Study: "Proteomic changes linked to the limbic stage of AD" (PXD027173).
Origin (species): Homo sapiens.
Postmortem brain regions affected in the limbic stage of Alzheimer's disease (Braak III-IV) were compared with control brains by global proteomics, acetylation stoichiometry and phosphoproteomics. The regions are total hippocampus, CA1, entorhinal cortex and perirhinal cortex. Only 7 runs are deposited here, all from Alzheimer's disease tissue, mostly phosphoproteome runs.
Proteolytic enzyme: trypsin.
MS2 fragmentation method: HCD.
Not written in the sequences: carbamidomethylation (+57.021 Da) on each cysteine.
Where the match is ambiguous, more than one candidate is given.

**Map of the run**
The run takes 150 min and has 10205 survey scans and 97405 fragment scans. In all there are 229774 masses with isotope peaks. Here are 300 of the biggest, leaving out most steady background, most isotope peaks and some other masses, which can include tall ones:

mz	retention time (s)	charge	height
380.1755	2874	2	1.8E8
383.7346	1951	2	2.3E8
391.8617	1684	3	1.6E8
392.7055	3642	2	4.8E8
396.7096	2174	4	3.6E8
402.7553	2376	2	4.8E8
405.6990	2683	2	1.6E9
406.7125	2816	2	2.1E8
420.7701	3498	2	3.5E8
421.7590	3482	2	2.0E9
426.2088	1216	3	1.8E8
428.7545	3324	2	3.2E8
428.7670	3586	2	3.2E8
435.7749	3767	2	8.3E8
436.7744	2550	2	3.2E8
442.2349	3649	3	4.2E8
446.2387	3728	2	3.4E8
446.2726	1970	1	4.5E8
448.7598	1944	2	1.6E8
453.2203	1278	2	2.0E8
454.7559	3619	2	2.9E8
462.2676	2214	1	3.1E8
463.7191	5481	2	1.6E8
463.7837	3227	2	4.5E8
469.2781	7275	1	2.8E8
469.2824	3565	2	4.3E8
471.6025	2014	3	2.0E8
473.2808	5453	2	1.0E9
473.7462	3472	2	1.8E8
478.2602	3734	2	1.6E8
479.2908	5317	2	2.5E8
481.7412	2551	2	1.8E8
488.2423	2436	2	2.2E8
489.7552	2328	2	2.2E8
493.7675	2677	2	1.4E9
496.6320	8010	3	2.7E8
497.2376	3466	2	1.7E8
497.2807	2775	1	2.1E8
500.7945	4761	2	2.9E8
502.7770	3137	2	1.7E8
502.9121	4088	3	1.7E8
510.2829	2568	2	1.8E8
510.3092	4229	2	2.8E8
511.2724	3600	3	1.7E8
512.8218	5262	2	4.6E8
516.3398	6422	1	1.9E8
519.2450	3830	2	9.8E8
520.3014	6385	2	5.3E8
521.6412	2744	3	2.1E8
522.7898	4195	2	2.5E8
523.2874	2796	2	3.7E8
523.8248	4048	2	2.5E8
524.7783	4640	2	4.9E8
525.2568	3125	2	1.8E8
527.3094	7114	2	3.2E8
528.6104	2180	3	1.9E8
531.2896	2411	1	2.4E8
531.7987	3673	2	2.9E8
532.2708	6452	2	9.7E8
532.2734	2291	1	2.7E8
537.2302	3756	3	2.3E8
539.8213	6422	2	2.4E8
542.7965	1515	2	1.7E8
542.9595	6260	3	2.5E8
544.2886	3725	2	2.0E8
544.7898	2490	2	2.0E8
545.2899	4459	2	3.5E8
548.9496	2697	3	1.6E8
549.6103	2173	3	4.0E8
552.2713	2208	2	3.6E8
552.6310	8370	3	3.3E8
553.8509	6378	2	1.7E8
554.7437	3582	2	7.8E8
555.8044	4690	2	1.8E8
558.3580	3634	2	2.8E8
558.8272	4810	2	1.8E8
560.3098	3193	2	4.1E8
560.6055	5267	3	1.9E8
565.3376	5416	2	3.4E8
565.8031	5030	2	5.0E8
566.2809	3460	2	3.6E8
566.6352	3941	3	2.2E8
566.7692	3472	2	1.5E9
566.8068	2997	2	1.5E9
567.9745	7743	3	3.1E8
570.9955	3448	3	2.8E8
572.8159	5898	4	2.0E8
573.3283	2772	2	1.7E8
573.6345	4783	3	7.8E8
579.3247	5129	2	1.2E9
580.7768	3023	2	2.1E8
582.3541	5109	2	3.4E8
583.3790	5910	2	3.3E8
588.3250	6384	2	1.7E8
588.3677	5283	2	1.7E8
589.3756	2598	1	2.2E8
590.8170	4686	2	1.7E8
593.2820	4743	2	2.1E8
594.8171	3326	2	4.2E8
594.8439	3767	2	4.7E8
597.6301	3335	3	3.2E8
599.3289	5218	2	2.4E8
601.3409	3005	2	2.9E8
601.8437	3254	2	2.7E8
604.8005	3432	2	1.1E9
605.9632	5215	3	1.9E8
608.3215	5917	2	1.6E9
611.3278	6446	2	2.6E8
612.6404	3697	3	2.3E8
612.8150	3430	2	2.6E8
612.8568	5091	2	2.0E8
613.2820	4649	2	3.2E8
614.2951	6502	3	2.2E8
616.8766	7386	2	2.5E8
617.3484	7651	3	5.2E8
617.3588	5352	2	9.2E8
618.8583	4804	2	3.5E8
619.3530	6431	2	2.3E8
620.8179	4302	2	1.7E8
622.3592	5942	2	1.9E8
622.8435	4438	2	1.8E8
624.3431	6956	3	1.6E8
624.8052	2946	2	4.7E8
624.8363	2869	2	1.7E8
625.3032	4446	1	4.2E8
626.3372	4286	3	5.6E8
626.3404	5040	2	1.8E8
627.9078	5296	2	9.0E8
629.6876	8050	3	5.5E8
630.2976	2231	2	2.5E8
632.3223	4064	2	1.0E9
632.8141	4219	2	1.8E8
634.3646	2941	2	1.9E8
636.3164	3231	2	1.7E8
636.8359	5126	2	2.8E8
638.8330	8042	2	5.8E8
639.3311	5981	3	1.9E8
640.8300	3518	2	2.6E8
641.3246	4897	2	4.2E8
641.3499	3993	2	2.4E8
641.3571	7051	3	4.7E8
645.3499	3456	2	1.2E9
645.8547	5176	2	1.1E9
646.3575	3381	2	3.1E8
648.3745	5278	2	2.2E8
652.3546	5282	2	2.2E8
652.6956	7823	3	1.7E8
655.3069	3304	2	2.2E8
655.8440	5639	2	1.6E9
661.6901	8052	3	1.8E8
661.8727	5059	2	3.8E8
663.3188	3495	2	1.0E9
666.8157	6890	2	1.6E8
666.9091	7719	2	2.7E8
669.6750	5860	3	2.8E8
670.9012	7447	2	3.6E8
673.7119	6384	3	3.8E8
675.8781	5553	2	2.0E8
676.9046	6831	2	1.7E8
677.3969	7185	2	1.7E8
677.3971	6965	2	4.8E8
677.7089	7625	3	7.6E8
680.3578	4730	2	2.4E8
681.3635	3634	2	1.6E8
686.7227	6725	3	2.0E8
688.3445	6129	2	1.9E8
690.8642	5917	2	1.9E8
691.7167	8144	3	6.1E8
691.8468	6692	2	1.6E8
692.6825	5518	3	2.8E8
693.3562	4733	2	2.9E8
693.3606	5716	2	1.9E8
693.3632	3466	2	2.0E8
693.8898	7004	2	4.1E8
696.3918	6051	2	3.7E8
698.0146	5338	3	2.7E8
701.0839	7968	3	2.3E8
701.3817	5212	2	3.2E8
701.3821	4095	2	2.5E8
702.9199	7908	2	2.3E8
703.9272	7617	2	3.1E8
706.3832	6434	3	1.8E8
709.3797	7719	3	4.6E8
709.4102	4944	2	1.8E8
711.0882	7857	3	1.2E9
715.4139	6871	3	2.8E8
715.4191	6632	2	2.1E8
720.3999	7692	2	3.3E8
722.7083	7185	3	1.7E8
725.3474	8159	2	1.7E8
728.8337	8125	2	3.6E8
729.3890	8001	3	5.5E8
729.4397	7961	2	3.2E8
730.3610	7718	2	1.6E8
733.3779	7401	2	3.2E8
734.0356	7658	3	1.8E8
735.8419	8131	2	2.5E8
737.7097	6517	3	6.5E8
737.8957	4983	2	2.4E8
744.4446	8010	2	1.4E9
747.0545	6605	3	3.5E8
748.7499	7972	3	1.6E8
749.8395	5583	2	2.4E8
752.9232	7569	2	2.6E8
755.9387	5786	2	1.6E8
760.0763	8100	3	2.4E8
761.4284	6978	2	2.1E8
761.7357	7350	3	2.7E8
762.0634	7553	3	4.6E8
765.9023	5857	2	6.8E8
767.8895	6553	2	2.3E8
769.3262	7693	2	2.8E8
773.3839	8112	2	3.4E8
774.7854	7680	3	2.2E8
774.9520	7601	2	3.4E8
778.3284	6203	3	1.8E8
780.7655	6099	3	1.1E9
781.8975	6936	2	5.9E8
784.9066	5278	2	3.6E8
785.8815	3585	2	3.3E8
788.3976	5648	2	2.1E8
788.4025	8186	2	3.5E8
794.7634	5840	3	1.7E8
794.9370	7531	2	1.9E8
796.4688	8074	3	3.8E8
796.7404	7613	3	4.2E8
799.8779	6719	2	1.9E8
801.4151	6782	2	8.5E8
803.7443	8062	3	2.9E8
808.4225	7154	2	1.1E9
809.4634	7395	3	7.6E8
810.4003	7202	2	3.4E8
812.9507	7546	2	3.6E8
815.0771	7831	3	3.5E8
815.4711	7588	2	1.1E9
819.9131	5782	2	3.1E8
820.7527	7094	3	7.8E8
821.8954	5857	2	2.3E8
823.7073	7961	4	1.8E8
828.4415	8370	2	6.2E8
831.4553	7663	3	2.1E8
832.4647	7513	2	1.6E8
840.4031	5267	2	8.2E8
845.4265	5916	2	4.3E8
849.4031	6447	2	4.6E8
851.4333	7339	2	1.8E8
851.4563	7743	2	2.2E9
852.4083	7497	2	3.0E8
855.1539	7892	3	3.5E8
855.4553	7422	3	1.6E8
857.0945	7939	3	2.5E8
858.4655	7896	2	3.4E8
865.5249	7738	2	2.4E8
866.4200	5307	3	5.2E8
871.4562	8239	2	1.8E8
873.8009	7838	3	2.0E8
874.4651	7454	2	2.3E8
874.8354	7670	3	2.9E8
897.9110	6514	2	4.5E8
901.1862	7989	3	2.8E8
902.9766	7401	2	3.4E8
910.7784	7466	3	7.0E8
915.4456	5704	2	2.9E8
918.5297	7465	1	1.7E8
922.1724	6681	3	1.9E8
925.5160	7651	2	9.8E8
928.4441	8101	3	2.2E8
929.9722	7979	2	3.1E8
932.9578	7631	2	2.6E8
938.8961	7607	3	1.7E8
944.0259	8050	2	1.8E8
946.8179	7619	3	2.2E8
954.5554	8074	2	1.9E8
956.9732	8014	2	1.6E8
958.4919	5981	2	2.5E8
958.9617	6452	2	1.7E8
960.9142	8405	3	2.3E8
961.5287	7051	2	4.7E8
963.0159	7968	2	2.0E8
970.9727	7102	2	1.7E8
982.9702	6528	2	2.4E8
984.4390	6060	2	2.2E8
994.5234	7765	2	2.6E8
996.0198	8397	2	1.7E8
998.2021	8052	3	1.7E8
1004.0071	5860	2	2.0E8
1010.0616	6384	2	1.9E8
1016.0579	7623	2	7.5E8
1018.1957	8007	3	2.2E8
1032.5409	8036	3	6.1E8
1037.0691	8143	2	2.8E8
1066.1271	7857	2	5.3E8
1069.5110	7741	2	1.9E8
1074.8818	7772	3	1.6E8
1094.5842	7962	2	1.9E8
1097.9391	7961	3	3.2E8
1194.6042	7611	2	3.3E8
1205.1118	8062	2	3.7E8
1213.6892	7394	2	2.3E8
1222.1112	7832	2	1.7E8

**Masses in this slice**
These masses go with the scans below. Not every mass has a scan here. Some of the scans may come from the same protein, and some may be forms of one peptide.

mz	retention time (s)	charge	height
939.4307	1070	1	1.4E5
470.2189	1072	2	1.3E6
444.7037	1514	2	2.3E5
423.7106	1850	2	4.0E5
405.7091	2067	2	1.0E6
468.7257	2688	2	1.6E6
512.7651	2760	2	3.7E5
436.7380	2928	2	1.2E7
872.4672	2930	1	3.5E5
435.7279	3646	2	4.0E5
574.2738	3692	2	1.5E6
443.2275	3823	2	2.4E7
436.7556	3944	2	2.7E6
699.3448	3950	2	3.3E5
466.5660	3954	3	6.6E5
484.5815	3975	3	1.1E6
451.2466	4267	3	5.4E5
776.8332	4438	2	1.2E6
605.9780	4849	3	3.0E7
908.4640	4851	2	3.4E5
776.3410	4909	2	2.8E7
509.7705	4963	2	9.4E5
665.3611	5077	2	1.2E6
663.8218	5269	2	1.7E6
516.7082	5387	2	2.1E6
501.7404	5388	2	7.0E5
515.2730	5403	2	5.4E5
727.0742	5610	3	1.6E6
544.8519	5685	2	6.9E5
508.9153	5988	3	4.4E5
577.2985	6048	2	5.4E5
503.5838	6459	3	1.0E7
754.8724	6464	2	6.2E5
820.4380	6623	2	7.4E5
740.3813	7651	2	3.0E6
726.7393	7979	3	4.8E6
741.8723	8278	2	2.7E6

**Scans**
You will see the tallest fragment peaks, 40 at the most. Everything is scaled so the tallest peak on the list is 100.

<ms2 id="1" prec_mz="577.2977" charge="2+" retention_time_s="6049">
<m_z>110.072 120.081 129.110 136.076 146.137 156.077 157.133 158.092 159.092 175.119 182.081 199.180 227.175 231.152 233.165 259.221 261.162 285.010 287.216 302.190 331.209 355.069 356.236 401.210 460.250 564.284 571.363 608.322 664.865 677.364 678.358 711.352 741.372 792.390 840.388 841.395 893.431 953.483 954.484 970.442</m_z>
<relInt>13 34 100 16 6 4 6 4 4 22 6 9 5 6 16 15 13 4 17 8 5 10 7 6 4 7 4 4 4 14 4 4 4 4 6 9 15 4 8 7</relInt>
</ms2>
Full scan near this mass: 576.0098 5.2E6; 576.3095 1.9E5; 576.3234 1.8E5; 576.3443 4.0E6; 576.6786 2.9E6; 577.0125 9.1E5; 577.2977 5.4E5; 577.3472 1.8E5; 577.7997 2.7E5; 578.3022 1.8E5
Ions assigned: 120.081 -> immonium F, 136.076 -> immonium Y, 158.092 -> y1-NH3+, 175.119 -> y1+, 233.165 -> a2+, 261.162 -> b2+, 401.210 -> y3+, 564.284 -> y4+, 677.364 -> y5+, 792.390 -> y6+, 893.431 -> y7+
Shortlist:
1. FLTDLYPER, probability 99%
Protein: Septin-2 (SEPTIN2, Q15019)

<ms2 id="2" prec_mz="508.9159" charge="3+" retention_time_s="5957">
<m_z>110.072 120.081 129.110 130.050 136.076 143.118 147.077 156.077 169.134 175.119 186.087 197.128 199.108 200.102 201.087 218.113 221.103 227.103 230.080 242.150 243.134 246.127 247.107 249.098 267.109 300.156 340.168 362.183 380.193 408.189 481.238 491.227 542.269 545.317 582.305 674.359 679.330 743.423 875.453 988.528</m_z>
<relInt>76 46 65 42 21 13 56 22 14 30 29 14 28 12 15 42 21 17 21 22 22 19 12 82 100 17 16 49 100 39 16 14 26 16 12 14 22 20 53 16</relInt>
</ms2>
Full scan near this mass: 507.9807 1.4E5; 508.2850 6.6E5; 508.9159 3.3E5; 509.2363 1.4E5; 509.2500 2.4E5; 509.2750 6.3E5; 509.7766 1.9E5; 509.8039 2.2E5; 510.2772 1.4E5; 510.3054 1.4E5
Ions assigned: 110.072 -> immonium H, 120.081 -> immonium F, 136.076 -> immonium Y, 175.119 -> y1+, 199.108 -> a2+, 227.103 -> b2+, 340.168 -> y5++, 542.269 -> y4+, 679.330 -> y5+, 875.453 -> y7+, 988.528 -> y8+
Shortlist:
1. PEYM[Oxidation]LPVHFYGR, probability 99%
Protein: Glycogen phosphorylase, brain form (PYGB, P11216)

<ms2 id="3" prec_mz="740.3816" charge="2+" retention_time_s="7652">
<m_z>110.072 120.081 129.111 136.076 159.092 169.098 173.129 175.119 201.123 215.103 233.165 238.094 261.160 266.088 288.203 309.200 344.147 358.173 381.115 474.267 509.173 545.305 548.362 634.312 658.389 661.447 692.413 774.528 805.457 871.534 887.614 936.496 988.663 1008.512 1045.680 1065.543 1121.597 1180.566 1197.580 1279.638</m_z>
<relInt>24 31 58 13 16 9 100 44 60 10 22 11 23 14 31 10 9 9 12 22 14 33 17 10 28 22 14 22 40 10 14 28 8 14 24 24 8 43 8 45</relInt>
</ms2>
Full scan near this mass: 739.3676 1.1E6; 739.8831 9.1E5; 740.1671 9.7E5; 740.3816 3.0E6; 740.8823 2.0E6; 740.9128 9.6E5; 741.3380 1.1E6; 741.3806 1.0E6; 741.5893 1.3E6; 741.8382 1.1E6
Ions assigned: 120.081 -> immonium F, 173.129 -> a2+, 175.119 -> y1+, 201.123 -> b2+, 215.103 -> int(VD), 233.165 -> int(FL-CO), 261.160 -> int(FL), 288.203 -> y2+, 344.147 -> int(VDE), 474.267 -> y4+, 545.305 -> y5+, 658.389 -> y6+, 805.457 -> y7+, 936.496 -> y8+, 1065.543 -> y9+, 1180.566 -> y10+, 1279.638 -> y11+
Shortlist:
1. TVVDEMFLAGEIR, probability 99%
Protein: AP-2 complex subunit sigma (AP2S1, P53680)

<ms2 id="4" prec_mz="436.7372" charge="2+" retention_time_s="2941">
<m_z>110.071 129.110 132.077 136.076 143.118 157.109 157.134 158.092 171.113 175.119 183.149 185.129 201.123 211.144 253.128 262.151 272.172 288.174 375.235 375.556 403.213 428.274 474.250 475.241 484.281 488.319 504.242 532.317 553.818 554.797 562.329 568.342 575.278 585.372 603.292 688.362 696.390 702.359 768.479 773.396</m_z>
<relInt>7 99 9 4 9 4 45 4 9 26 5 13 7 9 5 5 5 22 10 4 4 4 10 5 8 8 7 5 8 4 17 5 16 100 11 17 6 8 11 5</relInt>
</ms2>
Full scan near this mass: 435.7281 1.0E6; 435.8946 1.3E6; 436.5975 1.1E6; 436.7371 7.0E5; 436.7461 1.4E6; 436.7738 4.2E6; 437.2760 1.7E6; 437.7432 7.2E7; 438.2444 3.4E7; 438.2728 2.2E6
Ions assigned: 143.118 -> a2+, 157.109 -> y1-H2O+, 158.092 -> y1-NH3+, 171.113 -> b2+, 175.119 -> y1+, 403.213 -> y3+, 474.250 -> y4+, 603.292 -> y5+, 702.359 -> y6+, 773.396 -> y7+
Shortlist:
1. VAVEAPMR, probability 99%
Protein: Reticulon-4 (RTN4, Q9NQC3)

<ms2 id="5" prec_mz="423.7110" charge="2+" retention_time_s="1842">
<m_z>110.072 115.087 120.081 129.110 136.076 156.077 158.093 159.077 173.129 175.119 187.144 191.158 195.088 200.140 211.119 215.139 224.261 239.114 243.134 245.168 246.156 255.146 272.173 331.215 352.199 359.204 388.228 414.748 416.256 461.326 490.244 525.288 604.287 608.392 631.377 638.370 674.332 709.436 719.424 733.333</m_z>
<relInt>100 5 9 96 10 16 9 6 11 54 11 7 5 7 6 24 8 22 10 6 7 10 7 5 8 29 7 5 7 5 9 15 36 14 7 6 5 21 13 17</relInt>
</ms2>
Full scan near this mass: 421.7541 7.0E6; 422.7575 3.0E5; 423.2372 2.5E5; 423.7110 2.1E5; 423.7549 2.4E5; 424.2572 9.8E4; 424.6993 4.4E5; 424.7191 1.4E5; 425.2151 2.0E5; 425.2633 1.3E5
Ions assigned: 158.093 -> y1-NH3+, 175.119 -> y1+, 215.139 -> a2+, 243.134 -> b2+, 255.146 -> y2-NH3+, 272.173 -> y2+, 359.204 -> y3+, 490.244 -> y4+, 604.287 -> y5+, 733.333 -> y6+
Shortlist:
1. LENMSPR, probability 99%
Protein: BTB/POZ domain-containing protein 8 (BTBD8, Q5XKL5)

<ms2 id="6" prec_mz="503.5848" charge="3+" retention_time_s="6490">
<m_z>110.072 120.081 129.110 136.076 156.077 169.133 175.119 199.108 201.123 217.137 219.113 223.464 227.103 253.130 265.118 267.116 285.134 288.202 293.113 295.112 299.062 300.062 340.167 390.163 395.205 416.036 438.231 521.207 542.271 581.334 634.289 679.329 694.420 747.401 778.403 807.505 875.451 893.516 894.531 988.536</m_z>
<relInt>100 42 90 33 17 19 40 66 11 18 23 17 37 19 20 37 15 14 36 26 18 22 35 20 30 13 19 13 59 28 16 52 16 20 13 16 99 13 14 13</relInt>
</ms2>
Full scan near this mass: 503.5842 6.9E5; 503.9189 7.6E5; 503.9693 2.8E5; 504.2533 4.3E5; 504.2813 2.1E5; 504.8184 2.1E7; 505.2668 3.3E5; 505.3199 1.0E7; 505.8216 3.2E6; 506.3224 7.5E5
Relative to scan 2, the neutral mass is about 15.99 Da lighter. Recurring here: that scan's b2+, y1+, y4+, y5+, y5++, y7+ and y8+.
Ions assigned: 110.072 -> immonium H, 120.081 -> immonium F, 136.076 -> immonium Y, 175.119 -> y1+, 199.108 -> a2+, 227.103 -> b2+, 265.118 -> int(EY-CO), 267.116 -> int(YM-CO), 285.134 -> int(HF), 293.113 -> int(EY), 295.112 -> int(YM), 340.167 -> y5++, 390.163 -> b3+, 395.205 -> y3+, 438.231 -> y7++, 521.207 -> b4+, 542.271 -> y4+, 634.289 -> b5+, 679.329 -> y5+, 778.403 -> y6+, 875.451 -> y7+, 988.536 -> y8+
Shortlist:
1. PEYMLPVHFYGR, probability 99%
Protein: Glycogen phosphorylase, brain form (PYGB, P11216)

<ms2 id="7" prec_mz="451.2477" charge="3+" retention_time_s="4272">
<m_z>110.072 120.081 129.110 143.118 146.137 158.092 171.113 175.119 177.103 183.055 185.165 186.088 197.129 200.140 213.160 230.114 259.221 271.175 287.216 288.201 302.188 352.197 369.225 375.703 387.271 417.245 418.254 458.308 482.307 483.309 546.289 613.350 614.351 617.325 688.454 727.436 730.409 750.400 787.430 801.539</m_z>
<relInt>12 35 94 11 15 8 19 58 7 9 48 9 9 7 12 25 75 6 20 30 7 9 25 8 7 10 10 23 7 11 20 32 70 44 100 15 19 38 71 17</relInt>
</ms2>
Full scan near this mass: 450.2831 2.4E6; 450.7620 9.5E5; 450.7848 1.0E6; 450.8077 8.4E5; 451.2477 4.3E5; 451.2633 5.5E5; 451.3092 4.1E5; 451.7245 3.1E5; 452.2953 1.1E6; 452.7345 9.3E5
Ions assigned: 110.072 -> immonium H, 120.081 -> immonium F, 158.092 -> y1-NH3+, 175.119 -> y1+, 375.703 -> y6++, 750.400 -> y6+
Shortlist:
1. VGFANLPNQVHR, probability 40%
Protein: Septin-2 (SEPTIN2, Q15019), if the peptide is right

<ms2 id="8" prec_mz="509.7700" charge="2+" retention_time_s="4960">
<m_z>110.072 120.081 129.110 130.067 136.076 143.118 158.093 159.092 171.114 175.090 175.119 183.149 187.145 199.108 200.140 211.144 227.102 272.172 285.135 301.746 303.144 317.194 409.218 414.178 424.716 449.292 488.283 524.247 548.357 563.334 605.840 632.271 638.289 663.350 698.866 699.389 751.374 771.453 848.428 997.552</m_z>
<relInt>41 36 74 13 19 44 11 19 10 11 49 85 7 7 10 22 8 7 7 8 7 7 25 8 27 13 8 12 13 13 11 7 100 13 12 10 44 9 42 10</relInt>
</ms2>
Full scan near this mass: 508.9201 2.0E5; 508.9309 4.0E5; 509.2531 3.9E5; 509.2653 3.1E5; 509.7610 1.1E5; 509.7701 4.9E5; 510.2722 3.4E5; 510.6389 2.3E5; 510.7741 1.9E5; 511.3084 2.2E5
Ions assigned: 120.081 -> immonium F, 143.118 -> a2+, 158.093 -> y1-NH3+, 171.114 -> b2+, 175.119 -> y1+, 183.149 -> int(LP-CO), 211.144 -> int(LP), 409.218 -> y3+, 424.716 -> y7++, 524.247 -> y4+, 638.289 -> y5+, 751.374 -> y6+, 848.428 -> y7+
Shortlist:
1. GLPINDFSR, probability 99%
Protein: Malate dehydrogenase, cytoplasmic (MDH1, P40925)

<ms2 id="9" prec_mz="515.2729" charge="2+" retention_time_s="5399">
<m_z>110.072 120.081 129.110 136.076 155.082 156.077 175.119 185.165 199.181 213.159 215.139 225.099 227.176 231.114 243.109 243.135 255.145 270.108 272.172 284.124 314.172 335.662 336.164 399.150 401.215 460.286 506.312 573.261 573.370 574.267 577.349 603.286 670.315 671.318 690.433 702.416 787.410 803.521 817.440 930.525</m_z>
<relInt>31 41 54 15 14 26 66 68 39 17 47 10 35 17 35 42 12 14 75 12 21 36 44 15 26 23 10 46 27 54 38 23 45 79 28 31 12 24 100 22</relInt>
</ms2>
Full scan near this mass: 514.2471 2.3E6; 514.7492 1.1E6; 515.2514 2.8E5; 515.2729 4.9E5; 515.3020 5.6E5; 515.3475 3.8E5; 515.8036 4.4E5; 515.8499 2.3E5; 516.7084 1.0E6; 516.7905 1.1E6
Ions assigned: 110.072 -> immonium H, 120.081 -> immonium F, 156.077 -> y1+, 215.139 -> a2+, 225.099 -> y2-H2O+, 243.109 -> y2+, 243.135 -> b2+, 314.172 -> b3+, 603.286 -> y6+, 787.410 -> y8+
Shortlist:
1. IEALGGFVSH, probability 99%
Protein: Protein phosphatase 1F (PPM1F, P49593)

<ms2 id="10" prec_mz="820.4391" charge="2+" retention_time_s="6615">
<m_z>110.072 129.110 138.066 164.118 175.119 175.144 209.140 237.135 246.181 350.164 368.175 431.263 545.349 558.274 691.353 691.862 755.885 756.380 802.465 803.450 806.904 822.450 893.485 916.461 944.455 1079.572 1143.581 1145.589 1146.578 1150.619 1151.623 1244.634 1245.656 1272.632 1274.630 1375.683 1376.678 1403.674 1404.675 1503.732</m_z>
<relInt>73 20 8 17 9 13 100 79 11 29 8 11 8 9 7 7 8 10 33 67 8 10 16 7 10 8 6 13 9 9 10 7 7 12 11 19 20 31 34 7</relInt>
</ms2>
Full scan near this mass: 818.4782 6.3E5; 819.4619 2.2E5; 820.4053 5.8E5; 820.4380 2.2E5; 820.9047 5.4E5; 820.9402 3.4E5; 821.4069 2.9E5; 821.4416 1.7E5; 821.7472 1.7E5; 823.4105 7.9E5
Ions assigned: 175.119 -> y1+, 822.450 -> y8+, 893.485 -> y9+, 1079.572 -> y11+, 1150.619 -> y12+, 1151.623 -> y12+ iso1
Shortlist:
1. STTSIASVAGLTAAAYR, probability 75%
Protein: NADH dehydrogenase [ubiquinone] 1 alpha subcomplex subunit 11 (NDUFA11, Q86Y39), if the peptide is right

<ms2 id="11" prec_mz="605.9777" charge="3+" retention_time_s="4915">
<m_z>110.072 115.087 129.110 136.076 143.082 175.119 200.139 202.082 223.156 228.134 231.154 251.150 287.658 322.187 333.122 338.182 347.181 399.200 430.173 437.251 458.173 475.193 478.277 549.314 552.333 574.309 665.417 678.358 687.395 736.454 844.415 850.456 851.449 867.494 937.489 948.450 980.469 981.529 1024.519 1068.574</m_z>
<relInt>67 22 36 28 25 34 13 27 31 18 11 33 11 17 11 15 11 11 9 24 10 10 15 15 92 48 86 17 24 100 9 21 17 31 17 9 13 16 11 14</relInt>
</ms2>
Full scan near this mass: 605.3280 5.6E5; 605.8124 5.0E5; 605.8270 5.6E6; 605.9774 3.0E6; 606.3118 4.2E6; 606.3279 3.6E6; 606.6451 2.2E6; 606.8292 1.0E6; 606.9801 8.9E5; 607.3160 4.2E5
Ions assigned: 110.072 -> immonium H, 136.076 -> immonium Y, 175.119 -> y1+, 200.139 -> int(LN-CO), 202.082 -> int(NS), 223.156 -> a2+, 228.134 -> int(LN), 251.150 -> b2+, 287.658 -> y4++, 338.182 -> y2+, 347.181 -> b3-H2O+, 437.251 -> y3+, 478.277 -> b4+, 549.314 -> b5+, 574.309 -> y4+, 678.358 -> b6+, 687.395 -> y5+, 850.456 -> y6+, 937.489 -> y7+, 948.450 -> b9-H2O+, 1024.519 -> y8+
Shortlist:
1. HLNLAENSSYIHVYR, probability 99%
Protein: Protein kinase C and casein kinase substrate in neurons protein 1 (PACSIN1, Q9BY11)

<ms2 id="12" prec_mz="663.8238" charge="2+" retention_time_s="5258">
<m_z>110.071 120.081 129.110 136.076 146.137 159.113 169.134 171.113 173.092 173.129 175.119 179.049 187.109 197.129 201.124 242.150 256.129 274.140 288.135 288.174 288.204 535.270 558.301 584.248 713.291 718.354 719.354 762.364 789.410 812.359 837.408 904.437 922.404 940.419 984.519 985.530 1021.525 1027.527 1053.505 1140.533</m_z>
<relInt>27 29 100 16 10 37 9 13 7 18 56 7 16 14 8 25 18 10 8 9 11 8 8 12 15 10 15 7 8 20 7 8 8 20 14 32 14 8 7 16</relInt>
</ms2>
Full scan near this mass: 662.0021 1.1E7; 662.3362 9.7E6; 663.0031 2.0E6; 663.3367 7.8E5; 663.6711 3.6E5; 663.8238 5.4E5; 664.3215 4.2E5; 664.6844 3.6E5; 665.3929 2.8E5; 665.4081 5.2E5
Ions assigned: 136.076 -> immonium Y, 159.113 -> a2+, 175.119 -> y1+, 187.109 -> b2+, 256.129 -> b3-H2O+, 274.140 -> b3+, 584.248 -> y4+, 713.291 -> y5+, 812.359 -> y6+, 922.404 -> y7-H2O+, 940.419 -> y7+, 1053.505 -> y8+, 1140.533 -> y9+
Shortlist:
1. SVSIQVEYMDR, probability 99%
Protein: Ubiquitin thioesterase OTUB1 (OTUB1, Q96FW1)

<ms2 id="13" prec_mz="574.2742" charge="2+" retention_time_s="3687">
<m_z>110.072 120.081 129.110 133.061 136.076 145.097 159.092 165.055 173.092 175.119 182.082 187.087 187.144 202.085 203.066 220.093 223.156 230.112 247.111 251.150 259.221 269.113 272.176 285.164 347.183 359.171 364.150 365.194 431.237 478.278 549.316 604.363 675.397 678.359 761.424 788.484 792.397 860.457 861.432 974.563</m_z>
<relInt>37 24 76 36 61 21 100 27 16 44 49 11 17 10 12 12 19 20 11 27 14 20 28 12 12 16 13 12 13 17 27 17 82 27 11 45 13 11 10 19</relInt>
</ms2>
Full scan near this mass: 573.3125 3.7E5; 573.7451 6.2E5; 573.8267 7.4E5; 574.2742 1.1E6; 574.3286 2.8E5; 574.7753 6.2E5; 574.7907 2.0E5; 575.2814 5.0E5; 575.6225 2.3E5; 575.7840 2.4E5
Compared with scan 11, the neutral mass is about 668.38 Da lighter. The peaks in common include that scan's b2+, b4+, b5+ and b6+. Moved by the same mass: scan 11's y6+ to 182.082 (y1+ here), y7+ to 269.113 (y2+ here).
Ions assigned: 110.072 -> immonium H, 136.076 -> immonium Y, 182.082 -> y1+, 223.156 -> a2+, 251.150 -> b2+, 269.113 -> y2+, 347.183 -> b3-H2O+, 365.194 -> b3+, 478.278 -> b4+, 549.316 -> b5+, 678.359 -> b6+, 792.397 -> b7+, 861.432 -> b8-H2O+
Shortlist:
1. HLNLAENSSY, probability 99%
Protein: Protein kinase C and casein kinase substrate in neurons protein 1 (PACSIN1, Q9BY11)

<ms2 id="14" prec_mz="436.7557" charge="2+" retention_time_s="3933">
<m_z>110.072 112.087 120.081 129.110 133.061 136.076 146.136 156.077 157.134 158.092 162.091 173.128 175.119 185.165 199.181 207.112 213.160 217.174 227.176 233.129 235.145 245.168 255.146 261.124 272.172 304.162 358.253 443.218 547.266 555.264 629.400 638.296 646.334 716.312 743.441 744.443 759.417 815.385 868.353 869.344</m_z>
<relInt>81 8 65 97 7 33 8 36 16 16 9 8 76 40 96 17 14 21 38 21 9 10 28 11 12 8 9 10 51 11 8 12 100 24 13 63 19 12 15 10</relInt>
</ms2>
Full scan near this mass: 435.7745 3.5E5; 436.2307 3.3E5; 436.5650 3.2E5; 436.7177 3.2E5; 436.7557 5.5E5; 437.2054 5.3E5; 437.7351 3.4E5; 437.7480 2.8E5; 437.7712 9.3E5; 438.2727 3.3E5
Ions assigned: 112.087 -> immonium R-NH3, 158.092 -> y1-NH3+, 175.119 -> y1+, 199.181 -> a2+, 227.176 -> b2+, 255.146 -> y2-NH3+, 272.172 -> y2+, 547.266 -> y5+, 646.334 -> y6+, 759.417 -> y7+
Shortlist:
1. ILVGSMPR, probability 99%
Protein: Malate dehydrogenase, cytoplasmic (MDH1, P40925)

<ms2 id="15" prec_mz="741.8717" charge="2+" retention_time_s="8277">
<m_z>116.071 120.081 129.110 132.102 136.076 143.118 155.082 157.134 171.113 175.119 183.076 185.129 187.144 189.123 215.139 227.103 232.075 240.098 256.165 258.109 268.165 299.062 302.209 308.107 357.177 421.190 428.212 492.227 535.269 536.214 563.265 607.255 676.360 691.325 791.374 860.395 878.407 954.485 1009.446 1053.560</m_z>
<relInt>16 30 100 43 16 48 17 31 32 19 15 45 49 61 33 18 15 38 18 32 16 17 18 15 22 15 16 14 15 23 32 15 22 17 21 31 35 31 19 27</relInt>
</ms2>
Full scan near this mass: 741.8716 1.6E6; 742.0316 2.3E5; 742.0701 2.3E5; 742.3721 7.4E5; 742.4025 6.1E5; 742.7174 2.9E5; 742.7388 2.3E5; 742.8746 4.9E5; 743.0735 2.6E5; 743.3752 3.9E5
Ions assigned: 120.081 -> immonium F, 132.102 -> y1+, 157.134 -> a2+, 171.113 -> y2-H2O+, 185.129 -> b2+, 189.123 -> y2+, 256.165 -> b3+, 302.209 -> y3+, 421.190 -> int(CFL), 492.227 -> int(ACFL), 535.269 -> a5+, 536.214 -> int(CFLD), 563.265 -> b5+, 791.374 -> b7+, 860.395 -> b8-H2O+, 878.407 -> b8+, 1009.446 -> b9+
Shortlist:
1. LAACFLDSMATLGL, probability 99%
Protein: Glycogen phosphorylase, brain form (PYGB, P11216) (or a close relative)

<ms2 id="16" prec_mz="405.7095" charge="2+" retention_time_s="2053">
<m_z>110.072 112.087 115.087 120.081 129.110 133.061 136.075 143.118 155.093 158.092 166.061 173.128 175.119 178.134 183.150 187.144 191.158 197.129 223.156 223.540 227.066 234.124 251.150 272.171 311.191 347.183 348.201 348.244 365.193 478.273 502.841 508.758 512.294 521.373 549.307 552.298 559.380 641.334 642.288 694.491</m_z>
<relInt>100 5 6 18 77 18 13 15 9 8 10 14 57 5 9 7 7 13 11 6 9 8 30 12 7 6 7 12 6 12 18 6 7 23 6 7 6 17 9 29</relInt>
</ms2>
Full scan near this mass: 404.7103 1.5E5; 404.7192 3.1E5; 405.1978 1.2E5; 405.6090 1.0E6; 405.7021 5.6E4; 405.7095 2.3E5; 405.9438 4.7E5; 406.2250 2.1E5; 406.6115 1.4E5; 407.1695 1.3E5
Against scan 13, the neutral mass is about 337.13 Da lighter. Recurring here: that scan's b2+, b3+ and b4+.
Ions assigned: 110.072 -> immonium H, 133.061 -> y1+, 223.156 -> a2+, 251.150 -> b2+, 347.183 -> b3-H2O+, 365.193 -> b3+, 478.273 -> b4+
Shortlist:
1. HLNLAEN, probability 70%
Protein: Protein kinase C and casein kinase substrate in neurons protein 1 (PACSIN1, Q9BY11), if the peptide is right

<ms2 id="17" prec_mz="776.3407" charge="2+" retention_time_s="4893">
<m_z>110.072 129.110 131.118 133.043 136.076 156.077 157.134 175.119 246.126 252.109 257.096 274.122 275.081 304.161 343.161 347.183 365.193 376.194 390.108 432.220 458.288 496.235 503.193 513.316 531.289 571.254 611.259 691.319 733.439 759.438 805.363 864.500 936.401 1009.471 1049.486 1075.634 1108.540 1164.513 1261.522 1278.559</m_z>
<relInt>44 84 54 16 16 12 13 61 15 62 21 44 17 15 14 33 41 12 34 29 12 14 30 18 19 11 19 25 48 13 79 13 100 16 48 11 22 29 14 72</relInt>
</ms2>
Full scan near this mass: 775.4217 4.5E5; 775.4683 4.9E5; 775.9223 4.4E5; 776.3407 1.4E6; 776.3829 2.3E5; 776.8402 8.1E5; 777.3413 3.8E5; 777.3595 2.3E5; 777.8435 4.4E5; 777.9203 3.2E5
Ions assigned: 133.043 -> immonium C(cam), 175.119 -> y1+, 246.126 -> a2+, 274.122 -> b2+, 275.081 -> int(CN), 304.161 -> y2+, 343.161 -> int(NDL), 390.108 -> int(CND), 432.220 -> y3+, 503.193 -> b4+, 531.289 -> y4+, 691.319 -> y5+, 805.363 -> y6+, 936.401 -> y7+, 1049.486 -> y8+, 1164.513 -> y9+, 1261.522 -> y10-NH3+, 1278.559 -> y10+
Shortlist:
1. LCNDLMNCVQER, probability 99%
Protein: Protein kinase C and casein kinase substrate in neurons protein 1 (PACSIN1, Q9BY11)

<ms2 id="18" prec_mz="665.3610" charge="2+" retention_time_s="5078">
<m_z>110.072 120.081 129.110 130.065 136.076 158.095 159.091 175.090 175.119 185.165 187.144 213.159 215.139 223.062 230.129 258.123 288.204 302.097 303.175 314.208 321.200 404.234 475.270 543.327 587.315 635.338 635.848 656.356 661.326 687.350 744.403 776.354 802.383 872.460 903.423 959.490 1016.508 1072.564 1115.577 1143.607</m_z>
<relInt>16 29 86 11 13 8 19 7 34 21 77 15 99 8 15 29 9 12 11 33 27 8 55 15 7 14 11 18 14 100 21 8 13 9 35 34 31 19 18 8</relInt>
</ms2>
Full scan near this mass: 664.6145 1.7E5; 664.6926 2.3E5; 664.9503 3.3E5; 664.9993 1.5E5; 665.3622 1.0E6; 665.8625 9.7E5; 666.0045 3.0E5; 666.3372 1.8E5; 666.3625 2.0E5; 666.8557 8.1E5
Ions assigned: no assignments
Shortlist: no confident match

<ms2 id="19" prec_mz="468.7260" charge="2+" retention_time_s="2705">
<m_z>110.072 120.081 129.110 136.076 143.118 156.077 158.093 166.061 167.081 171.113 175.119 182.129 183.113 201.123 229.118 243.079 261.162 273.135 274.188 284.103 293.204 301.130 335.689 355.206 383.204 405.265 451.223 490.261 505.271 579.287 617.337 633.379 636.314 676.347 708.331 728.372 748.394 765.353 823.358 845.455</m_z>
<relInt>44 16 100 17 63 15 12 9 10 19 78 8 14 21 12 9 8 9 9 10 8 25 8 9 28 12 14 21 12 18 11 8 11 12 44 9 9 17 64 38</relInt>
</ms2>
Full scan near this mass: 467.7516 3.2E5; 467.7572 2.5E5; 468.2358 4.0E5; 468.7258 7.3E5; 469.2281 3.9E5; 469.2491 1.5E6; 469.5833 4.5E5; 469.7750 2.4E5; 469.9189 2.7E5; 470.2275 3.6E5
Ions assigned: 120.081 -> immonium F, 158.093 -> y1-NH3+, 175.119 -> y1+, 201.123 -> a2+, 229.118 -> b2+, 579.287 -> y4+, 708.331 -> y5+, 823.358 -> y6+
Shortlist:
1. IDEQFER, probability 99%
Protein: Septin-2 (SEPTIN2, Q15019)

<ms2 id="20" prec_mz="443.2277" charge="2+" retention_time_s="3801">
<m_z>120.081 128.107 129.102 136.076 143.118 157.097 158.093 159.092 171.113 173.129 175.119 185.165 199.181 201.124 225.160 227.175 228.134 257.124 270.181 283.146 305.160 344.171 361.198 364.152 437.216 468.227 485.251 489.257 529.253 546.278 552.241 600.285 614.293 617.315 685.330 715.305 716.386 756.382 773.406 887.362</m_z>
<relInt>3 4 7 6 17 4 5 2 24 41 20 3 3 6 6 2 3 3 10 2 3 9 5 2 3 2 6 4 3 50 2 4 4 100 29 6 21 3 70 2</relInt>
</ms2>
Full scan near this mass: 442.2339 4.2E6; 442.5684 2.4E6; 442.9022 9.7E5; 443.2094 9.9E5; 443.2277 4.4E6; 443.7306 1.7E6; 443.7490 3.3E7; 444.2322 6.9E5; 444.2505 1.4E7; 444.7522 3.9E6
Ions assigned: no assignments
Shortlist: unknown

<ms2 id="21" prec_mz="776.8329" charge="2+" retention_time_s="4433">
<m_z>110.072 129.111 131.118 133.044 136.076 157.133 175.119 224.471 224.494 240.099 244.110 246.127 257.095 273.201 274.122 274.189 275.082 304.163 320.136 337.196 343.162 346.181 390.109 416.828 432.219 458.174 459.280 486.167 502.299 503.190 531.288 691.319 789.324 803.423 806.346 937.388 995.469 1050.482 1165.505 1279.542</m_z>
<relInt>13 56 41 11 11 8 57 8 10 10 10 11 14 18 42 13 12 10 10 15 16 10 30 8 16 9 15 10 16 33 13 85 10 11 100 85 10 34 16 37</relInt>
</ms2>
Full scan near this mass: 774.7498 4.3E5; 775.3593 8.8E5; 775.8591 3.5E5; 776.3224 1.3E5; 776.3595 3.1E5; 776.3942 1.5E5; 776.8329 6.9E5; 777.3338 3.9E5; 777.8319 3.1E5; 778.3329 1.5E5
Against scan 17, this peptide measures about 0.98 Da heavier. The peaks in common include that scan's b2+, b4+, y1+, y2+, y3+, y4+ and y5+. Moved by the same mass: scan 17's y6+ to 806.346, y7+ to 937.388, y9+ to 1165.505, y10+ to 1279.542.
Ions assigned: 133.044 -> immonium C(cam), 175.119 -> y1+, 246.127 -> a2+, 274.122 -> b2+, 275.082 -> int(CN), 304.163 -> y2+, 343.162 -> int(NDL), 390.109 -> int(CND), 432.219 -> y3+, 486.167 -> b4-NH3+, 503.190 -> b4+, 531.288 -> y4+, 691.319 -> y5+, 789.324 -> y6-NH3+, 806.346 -> y6+, 937.388 -> y7+, 1165.505 -> y9+, 1279.542 -> y10+
Shortlist:
1. LCNDLMN[Deamidated]CVQER, probability 99%
Protein: Protein kinase C and casein kinase substrate in neurons protein 1 (PACSIN1, Q9BY11)

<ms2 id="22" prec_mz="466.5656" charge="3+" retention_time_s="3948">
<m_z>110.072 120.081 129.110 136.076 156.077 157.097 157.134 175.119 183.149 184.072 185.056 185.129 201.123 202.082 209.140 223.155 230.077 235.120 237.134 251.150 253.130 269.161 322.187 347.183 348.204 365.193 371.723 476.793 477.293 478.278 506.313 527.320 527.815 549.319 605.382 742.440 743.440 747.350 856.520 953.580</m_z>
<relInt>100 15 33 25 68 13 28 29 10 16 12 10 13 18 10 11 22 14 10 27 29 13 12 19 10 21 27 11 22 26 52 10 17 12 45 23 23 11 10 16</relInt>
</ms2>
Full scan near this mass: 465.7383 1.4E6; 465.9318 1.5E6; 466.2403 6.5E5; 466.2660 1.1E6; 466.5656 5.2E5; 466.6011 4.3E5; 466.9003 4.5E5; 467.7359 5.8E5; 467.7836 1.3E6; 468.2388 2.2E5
Relative to scan 13, the neutral mass is about 250.14 Da heavier. Shared peaks include that scan's b2+, b3+, b4+ and b5+.
Ions assigned: 110.072 -> immonium H, 136.076 -> immonium Y, 156.077 -> y1+, 223.155 -> a2+, 251.150 -> b2+, 269.161 -> y2+, 347.183 -> b3-H2O+, 365.193 -> b3+, 478.278 -> b4+, 549.319 -> b5+
Shortlist:
1. HLNLAENSSYIH, probability 99%
Protein: Protein kinase C and casein kinase substrate in neurons protein 1 (PACSIN1, Q9BY11)

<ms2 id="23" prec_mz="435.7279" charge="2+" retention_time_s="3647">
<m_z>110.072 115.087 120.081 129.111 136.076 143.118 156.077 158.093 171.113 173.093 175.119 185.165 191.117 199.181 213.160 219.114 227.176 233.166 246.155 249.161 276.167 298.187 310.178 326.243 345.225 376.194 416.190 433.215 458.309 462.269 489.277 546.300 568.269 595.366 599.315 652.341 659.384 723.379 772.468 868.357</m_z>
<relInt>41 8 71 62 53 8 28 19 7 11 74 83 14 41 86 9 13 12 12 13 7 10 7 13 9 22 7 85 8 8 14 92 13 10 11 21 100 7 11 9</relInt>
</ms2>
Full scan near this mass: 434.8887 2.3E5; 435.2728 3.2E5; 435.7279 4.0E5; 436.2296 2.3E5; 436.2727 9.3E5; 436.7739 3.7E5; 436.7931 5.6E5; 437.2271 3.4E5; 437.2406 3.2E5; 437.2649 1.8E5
Ions assigned: 120.081 -> immonium F, 136.076 -> immonium Y, 158.093 -> y1-NH3+, 175.119 -> y1+, 191.117 -> a2+, 219.114 -> b2+, 376.194 -> y4+, 489.277 -> y5+, 652.341 -> y6+, 723.379 -> y7+
Shortlist:
1. FAYLSGGR, probability 99%
Protein: Guanine nucleotide exchange factor DBS (MCF2L, O15068)

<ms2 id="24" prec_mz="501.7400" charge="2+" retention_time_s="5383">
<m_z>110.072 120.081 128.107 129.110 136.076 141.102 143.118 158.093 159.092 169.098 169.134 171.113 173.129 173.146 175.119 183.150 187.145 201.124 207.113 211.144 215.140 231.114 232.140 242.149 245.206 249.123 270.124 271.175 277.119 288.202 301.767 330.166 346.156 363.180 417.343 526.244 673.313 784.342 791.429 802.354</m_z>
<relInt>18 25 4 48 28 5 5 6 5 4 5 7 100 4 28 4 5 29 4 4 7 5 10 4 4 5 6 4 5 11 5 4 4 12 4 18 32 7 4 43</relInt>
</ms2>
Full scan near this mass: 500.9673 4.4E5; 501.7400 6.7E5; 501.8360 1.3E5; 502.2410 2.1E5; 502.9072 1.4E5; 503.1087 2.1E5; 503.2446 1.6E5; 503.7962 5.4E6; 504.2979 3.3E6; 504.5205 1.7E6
Ions assigned: 120.081 -> immonium F, 136.076 -> immonium Y, 158.093 -> y1-NH3+, 173.129 -> a2+, 175.119 -> y1+, 201.124 -> b2+, 232.140 -> y2+, 249.123 -> int(EF-CO), 277.119 -> int(EF), 330.166 -> b3+, 346.156 -> y3-NH3+, 363.180 -> y3+, 526.244 -> y4+, 673.313 -> y5+, 784.342 -> y6-H2O+, 802.354 -> y6+
Shortlist:
1. SLEFYMGR, probability 99%
Protein: Glycogen phosphorylase, brain form (PYGB, P11216) (or a close relative)

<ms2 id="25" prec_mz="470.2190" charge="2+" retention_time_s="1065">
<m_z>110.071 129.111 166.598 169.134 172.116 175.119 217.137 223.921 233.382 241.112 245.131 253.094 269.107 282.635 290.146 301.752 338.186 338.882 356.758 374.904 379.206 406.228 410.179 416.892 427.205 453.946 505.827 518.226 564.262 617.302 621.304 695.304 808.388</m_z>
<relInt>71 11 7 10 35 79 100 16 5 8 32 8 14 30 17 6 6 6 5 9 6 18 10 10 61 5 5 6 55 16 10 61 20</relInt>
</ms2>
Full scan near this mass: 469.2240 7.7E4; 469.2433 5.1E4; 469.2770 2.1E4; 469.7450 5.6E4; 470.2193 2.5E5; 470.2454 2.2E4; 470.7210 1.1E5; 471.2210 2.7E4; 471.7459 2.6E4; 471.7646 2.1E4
Ions assigned: 110.071 -> immonium H, 175.119 -> y1+, 217.137 -> a2+, 241.112 -> int(MH-CO), 245.131 -> b2+, 253.094 -> int(HD), 269.107 -> int(MH), 282.635 -> y4++, 290.146 -> y2+, 410.179 -> y3-NH3+, 427.205 -> y3+, 564.262 -> y4+, 695.304 -> y5+, 808.388 -> y6+
Shortlist:
1. MLMHHDR, probability 99%
Protein: Glycogen phosphorylase, brain form (PYGB, P11216) (or a close relative)

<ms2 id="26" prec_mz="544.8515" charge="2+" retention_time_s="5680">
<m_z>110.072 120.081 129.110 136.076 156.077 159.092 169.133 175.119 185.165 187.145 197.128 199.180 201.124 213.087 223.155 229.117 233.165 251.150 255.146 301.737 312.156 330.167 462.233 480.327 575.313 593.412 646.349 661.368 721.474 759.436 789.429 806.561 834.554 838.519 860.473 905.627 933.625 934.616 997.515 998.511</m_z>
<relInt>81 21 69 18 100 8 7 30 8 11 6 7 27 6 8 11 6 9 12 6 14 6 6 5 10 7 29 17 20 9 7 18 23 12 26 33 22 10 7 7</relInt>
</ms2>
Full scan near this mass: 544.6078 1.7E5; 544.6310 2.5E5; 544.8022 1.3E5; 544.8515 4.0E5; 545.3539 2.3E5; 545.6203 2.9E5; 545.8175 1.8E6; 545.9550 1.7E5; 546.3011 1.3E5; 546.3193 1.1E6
Ions assigned: 110.072 -> immonium H, 156.077 -> y1+, 255.146 -> y2+, 480.327 -> b4+, 593.412 -> b5+, 721.474 -> b6+, 806.561 -> a7+, 834.554 -> b7+, 905.627 -> a8+, 933.625 -> b8+
Shortlist:
1. RPLILQLVH, probability 99%
Protein: Dynamin-1-like protein (DNM1L, O00429)

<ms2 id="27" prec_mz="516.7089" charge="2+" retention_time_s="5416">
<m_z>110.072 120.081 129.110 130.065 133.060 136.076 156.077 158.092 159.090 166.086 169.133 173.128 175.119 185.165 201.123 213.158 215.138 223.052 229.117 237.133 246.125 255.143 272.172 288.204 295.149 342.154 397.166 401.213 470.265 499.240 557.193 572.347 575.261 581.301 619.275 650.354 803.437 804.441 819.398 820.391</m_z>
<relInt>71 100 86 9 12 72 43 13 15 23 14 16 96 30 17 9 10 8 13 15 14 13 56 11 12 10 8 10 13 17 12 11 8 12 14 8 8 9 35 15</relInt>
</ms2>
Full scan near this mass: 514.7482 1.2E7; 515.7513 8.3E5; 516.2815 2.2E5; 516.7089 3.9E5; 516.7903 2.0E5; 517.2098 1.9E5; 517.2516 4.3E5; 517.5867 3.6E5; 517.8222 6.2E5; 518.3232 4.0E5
Ions assigned: 110.072 -> immonium H, 120.081 -> immonium F, 136.076 -> immonium Y, 166.086 -> y1+, 237.133 -> b2+, 397.166 -> b3+, 557.193 -> b4+
Shortlist:
1. VHCCFYF, probability 55%
Protein: Septin-2 (SEPTIN2, Q15019), if the peptide is right

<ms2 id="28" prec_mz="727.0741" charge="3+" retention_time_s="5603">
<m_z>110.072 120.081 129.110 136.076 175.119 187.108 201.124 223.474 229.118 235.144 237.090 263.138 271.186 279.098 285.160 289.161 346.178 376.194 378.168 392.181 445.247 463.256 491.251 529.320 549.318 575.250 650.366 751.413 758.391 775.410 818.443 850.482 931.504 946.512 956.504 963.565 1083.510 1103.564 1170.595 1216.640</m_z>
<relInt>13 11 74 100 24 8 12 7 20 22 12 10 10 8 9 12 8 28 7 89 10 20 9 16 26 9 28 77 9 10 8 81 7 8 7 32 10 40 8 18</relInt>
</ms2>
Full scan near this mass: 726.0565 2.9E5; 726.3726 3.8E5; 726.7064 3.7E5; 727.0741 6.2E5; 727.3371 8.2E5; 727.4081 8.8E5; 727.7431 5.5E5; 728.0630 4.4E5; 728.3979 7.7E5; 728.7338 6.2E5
Ions assigned: no assignments
Shortlist: no confident match

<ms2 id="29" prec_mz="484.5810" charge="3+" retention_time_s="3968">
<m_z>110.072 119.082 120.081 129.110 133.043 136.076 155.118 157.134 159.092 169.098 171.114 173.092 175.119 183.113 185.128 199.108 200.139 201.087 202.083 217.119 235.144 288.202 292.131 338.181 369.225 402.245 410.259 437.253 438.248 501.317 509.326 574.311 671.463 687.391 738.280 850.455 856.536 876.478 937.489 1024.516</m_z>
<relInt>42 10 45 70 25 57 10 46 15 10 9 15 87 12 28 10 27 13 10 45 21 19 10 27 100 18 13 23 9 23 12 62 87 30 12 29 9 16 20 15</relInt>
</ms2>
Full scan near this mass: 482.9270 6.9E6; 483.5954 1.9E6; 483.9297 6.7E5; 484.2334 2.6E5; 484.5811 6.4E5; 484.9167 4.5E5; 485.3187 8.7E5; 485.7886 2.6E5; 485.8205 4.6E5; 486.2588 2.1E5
Relative to scan 11, this peptide measures about 364.19 Da lighter. Recurring here: that scan's y1+, y2+, y3+, y4+, y5+, y6+, y7+ and y8+. Moved by the same mass: that scan's b5+ to 185.128 (b2+ here).
Ions assigned: 110.072 -> immonium H, 136.076 -> immonium Y, 157.134 -> a2+, 173.092 -> int(AE-CO), 175.119 -> y1+, 185.128 -> b2+, 201.087 -> int(AE), 202.083 -> int(NS), 338.181 -> y2+, 437.253 -> y3+, 574.311 -> y4+, 687.391 -> y5+, 850.455 -> y6+, 937.489 -> y7+, 1024.516 -> y8+
Shortlist:
1. LAENSSYIHVYR, probability 99%
Protein: Protein kinase C and casein kinase substrate in neurons protein 1 (PACSIN1, Q9BY11)

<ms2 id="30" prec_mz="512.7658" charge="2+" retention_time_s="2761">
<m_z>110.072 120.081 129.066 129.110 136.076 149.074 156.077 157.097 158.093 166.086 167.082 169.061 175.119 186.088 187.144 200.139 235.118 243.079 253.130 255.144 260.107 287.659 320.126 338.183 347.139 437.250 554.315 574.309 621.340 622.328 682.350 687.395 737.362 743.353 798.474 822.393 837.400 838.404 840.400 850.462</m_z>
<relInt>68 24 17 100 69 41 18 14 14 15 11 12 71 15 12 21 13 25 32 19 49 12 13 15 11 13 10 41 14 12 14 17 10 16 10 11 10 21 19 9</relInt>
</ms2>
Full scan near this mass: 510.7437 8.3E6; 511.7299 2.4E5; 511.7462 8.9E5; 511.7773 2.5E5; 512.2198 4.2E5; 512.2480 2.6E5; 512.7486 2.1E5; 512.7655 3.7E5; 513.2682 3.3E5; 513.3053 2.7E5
Relative to scan 29, the neutral mass is about 427.20 Da lighter. Recurring here: scan 29's y1+, y2+, y3+, y4+, y5+ and y6+.
Ions assigned: 110.072 -> immonium H, 136.076 -> immonium Y, 158.093 -> y1-NH3+, 175.119 -> y1+, 287.659 -> y4++, 320.126 -> b3-H2O+, 338.183 -> y2+, 437.250 -> y3+, 574.309 -> y4+, 687.395 -> y5+, 850.462 -> y6+
Shortlist:
1. SSYIHVYR, probability 99%
Protein: Protein kinase C and casein kinase substrate in neurons protein 1 (PACSIN1, Q9BY11)

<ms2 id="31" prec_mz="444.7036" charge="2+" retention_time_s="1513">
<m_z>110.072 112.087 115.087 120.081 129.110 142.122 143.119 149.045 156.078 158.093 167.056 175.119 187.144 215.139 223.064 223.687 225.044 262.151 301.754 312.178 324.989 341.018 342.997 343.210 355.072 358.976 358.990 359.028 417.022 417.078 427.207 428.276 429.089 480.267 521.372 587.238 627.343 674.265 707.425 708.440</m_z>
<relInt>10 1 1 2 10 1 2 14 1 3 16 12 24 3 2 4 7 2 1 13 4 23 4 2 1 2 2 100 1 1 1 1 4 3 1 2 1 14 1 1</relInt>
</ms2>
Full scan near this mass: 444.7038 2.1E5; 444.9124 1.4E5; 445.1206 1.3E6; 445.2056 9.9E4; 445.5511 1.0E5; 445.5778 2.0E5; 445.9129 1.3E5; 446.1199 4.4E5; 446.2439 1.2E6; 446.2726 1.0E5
Ions assigned: 110.072 -> immonium H, 112.087 -> immonium R-NH3, 158.093 -> y1-NH3+, 175.119 -> y1+, 187.144 -> a2+, 215.139 -> b2+, 312.178 -> y2+, 427.207 -> y3+, 587.238 -> y4+, 674.265 -> y5+
Shortlist:
1. TLSCDHR, probability 99%
Protein: Dihydrolipoyllysine-residue acetyltransferase component of pyruvate dehydrogenase complex, mitochondrial (DLAT, P10515)

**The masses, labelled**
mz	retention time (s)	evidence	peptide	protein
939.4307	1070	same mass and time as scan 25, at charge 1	MLMHHDR	PYGB (or a close relative)
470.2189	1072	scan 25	MLMHHDR	PYGB (or a close relative)
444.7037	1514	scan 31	TLSCDHR	DLAT
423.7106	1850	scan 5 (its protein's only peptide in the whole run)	LENMSPR	BTBD8 (rests on one peptide)
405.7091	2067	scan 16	HLNLAEN (uncertain)	PACSIN1, if the peptide is right
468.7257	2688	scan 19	IDEQFER	SEPTIN2
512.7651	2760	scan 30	SSYIHVYR	PACSIN1
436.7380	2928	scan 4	VAVEAPMR	RTN4
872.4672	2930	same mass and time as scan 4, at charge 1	VAVEAPMR	RTN4
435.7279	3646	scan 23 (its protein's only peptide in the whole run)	FAYLSGGR	MCF2L (rests on one peptide)
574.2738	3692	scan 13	HLNLAENSSY	PACSIN1
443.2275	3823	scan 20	not assigned	-
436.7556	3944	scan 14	ILVGSMPR	MDH1
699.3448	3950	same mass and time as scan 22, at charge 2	HLNLAENSSYIH	PACSIN1
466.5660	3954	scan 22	HLNLAENSSYIH	PACSIN1
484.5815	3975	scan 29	LAENSSYIHVYR	PACSIN1
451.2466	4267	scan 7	VGFANLPNQVHR (only a guess)	SEPTIN2, if the peptide is right
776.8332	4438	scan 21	LCNDLMN[Deamidated]CVQER	PACSIN1
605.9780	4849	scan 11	HLNLAENSSYIHVYR	PACSIN1
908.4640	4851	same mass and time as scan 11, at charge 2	HLNLAENSSYIHVYR	PACSIN1
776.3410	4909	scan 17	LCNDLMNCVQER	PACSIN1
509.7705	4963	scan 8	GLPINDFSR	MDH1
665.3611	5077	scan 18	not assigned	-
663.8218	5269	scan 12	SVSIQVEYMDR	OTUB1
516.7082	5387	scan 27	VHCCFYF (uncertain)	SEPTIN2, if the peptide is right
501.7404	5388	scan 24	SLEFYMGR	PYGB (or a close relative)
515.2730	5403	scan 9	IEALGGFVSH	PPM1F
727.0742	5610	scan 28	not assigned	-
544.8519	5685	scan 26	RPLILQLVH	DNM1L
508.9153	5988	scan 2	PEYM[Oxidation]LPVHFYGR	PYGB
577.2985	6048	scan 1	FLTDLYPER	SEPTIN2
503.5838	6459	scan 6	PEYMLPVHFYGR	PYGB
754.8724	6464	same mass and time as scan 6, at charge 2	PEYMLPVHFYGR	PYGB
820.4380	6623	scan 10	STTSIASVAGLTAAAYR (uncertain)	NDUFA11, if the peptide is right
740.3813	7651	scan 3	TVVDEMFLAGEIR	AP2S1
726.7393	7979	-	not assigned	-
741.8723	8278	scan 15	LAACFLDSMATLGL	PYGB (or a close relative)

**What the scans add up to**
- Scans 1 and 19: 2 peptides of Septin-2 (SEPTIN2, Q15019). These scans cover residues 58-66 and 122-128 of its 361 residues. Scans 7 and 27 may belong here too.
- Scans 2, 6, 15, 24 and 25: 4 peptides of Glycogen phosphorylase, brain form (PYGB, P11216). These scans cover residues 87-94, 140-153, 195-206 and 765-771 of its 843 residues. 3 of the peptides could also come from a close relative.
- Scans 8 and 14: 2 peptides of Malate dehydrogenase, cytoplasmic (MDH1, P40925). These scans cover residues 85-92 and 302-310 of its 334 residues.
- Scans 11, 13, 17, 21, 22, 29 and 30: 6 peptides of Protein kinase C and casein kinase substrate in neurons protein 1 (PACSIN1, Q9BY11). These scans cover residues 38-49 and 255-269 of its 444 residues. Scan 16 may belong here too.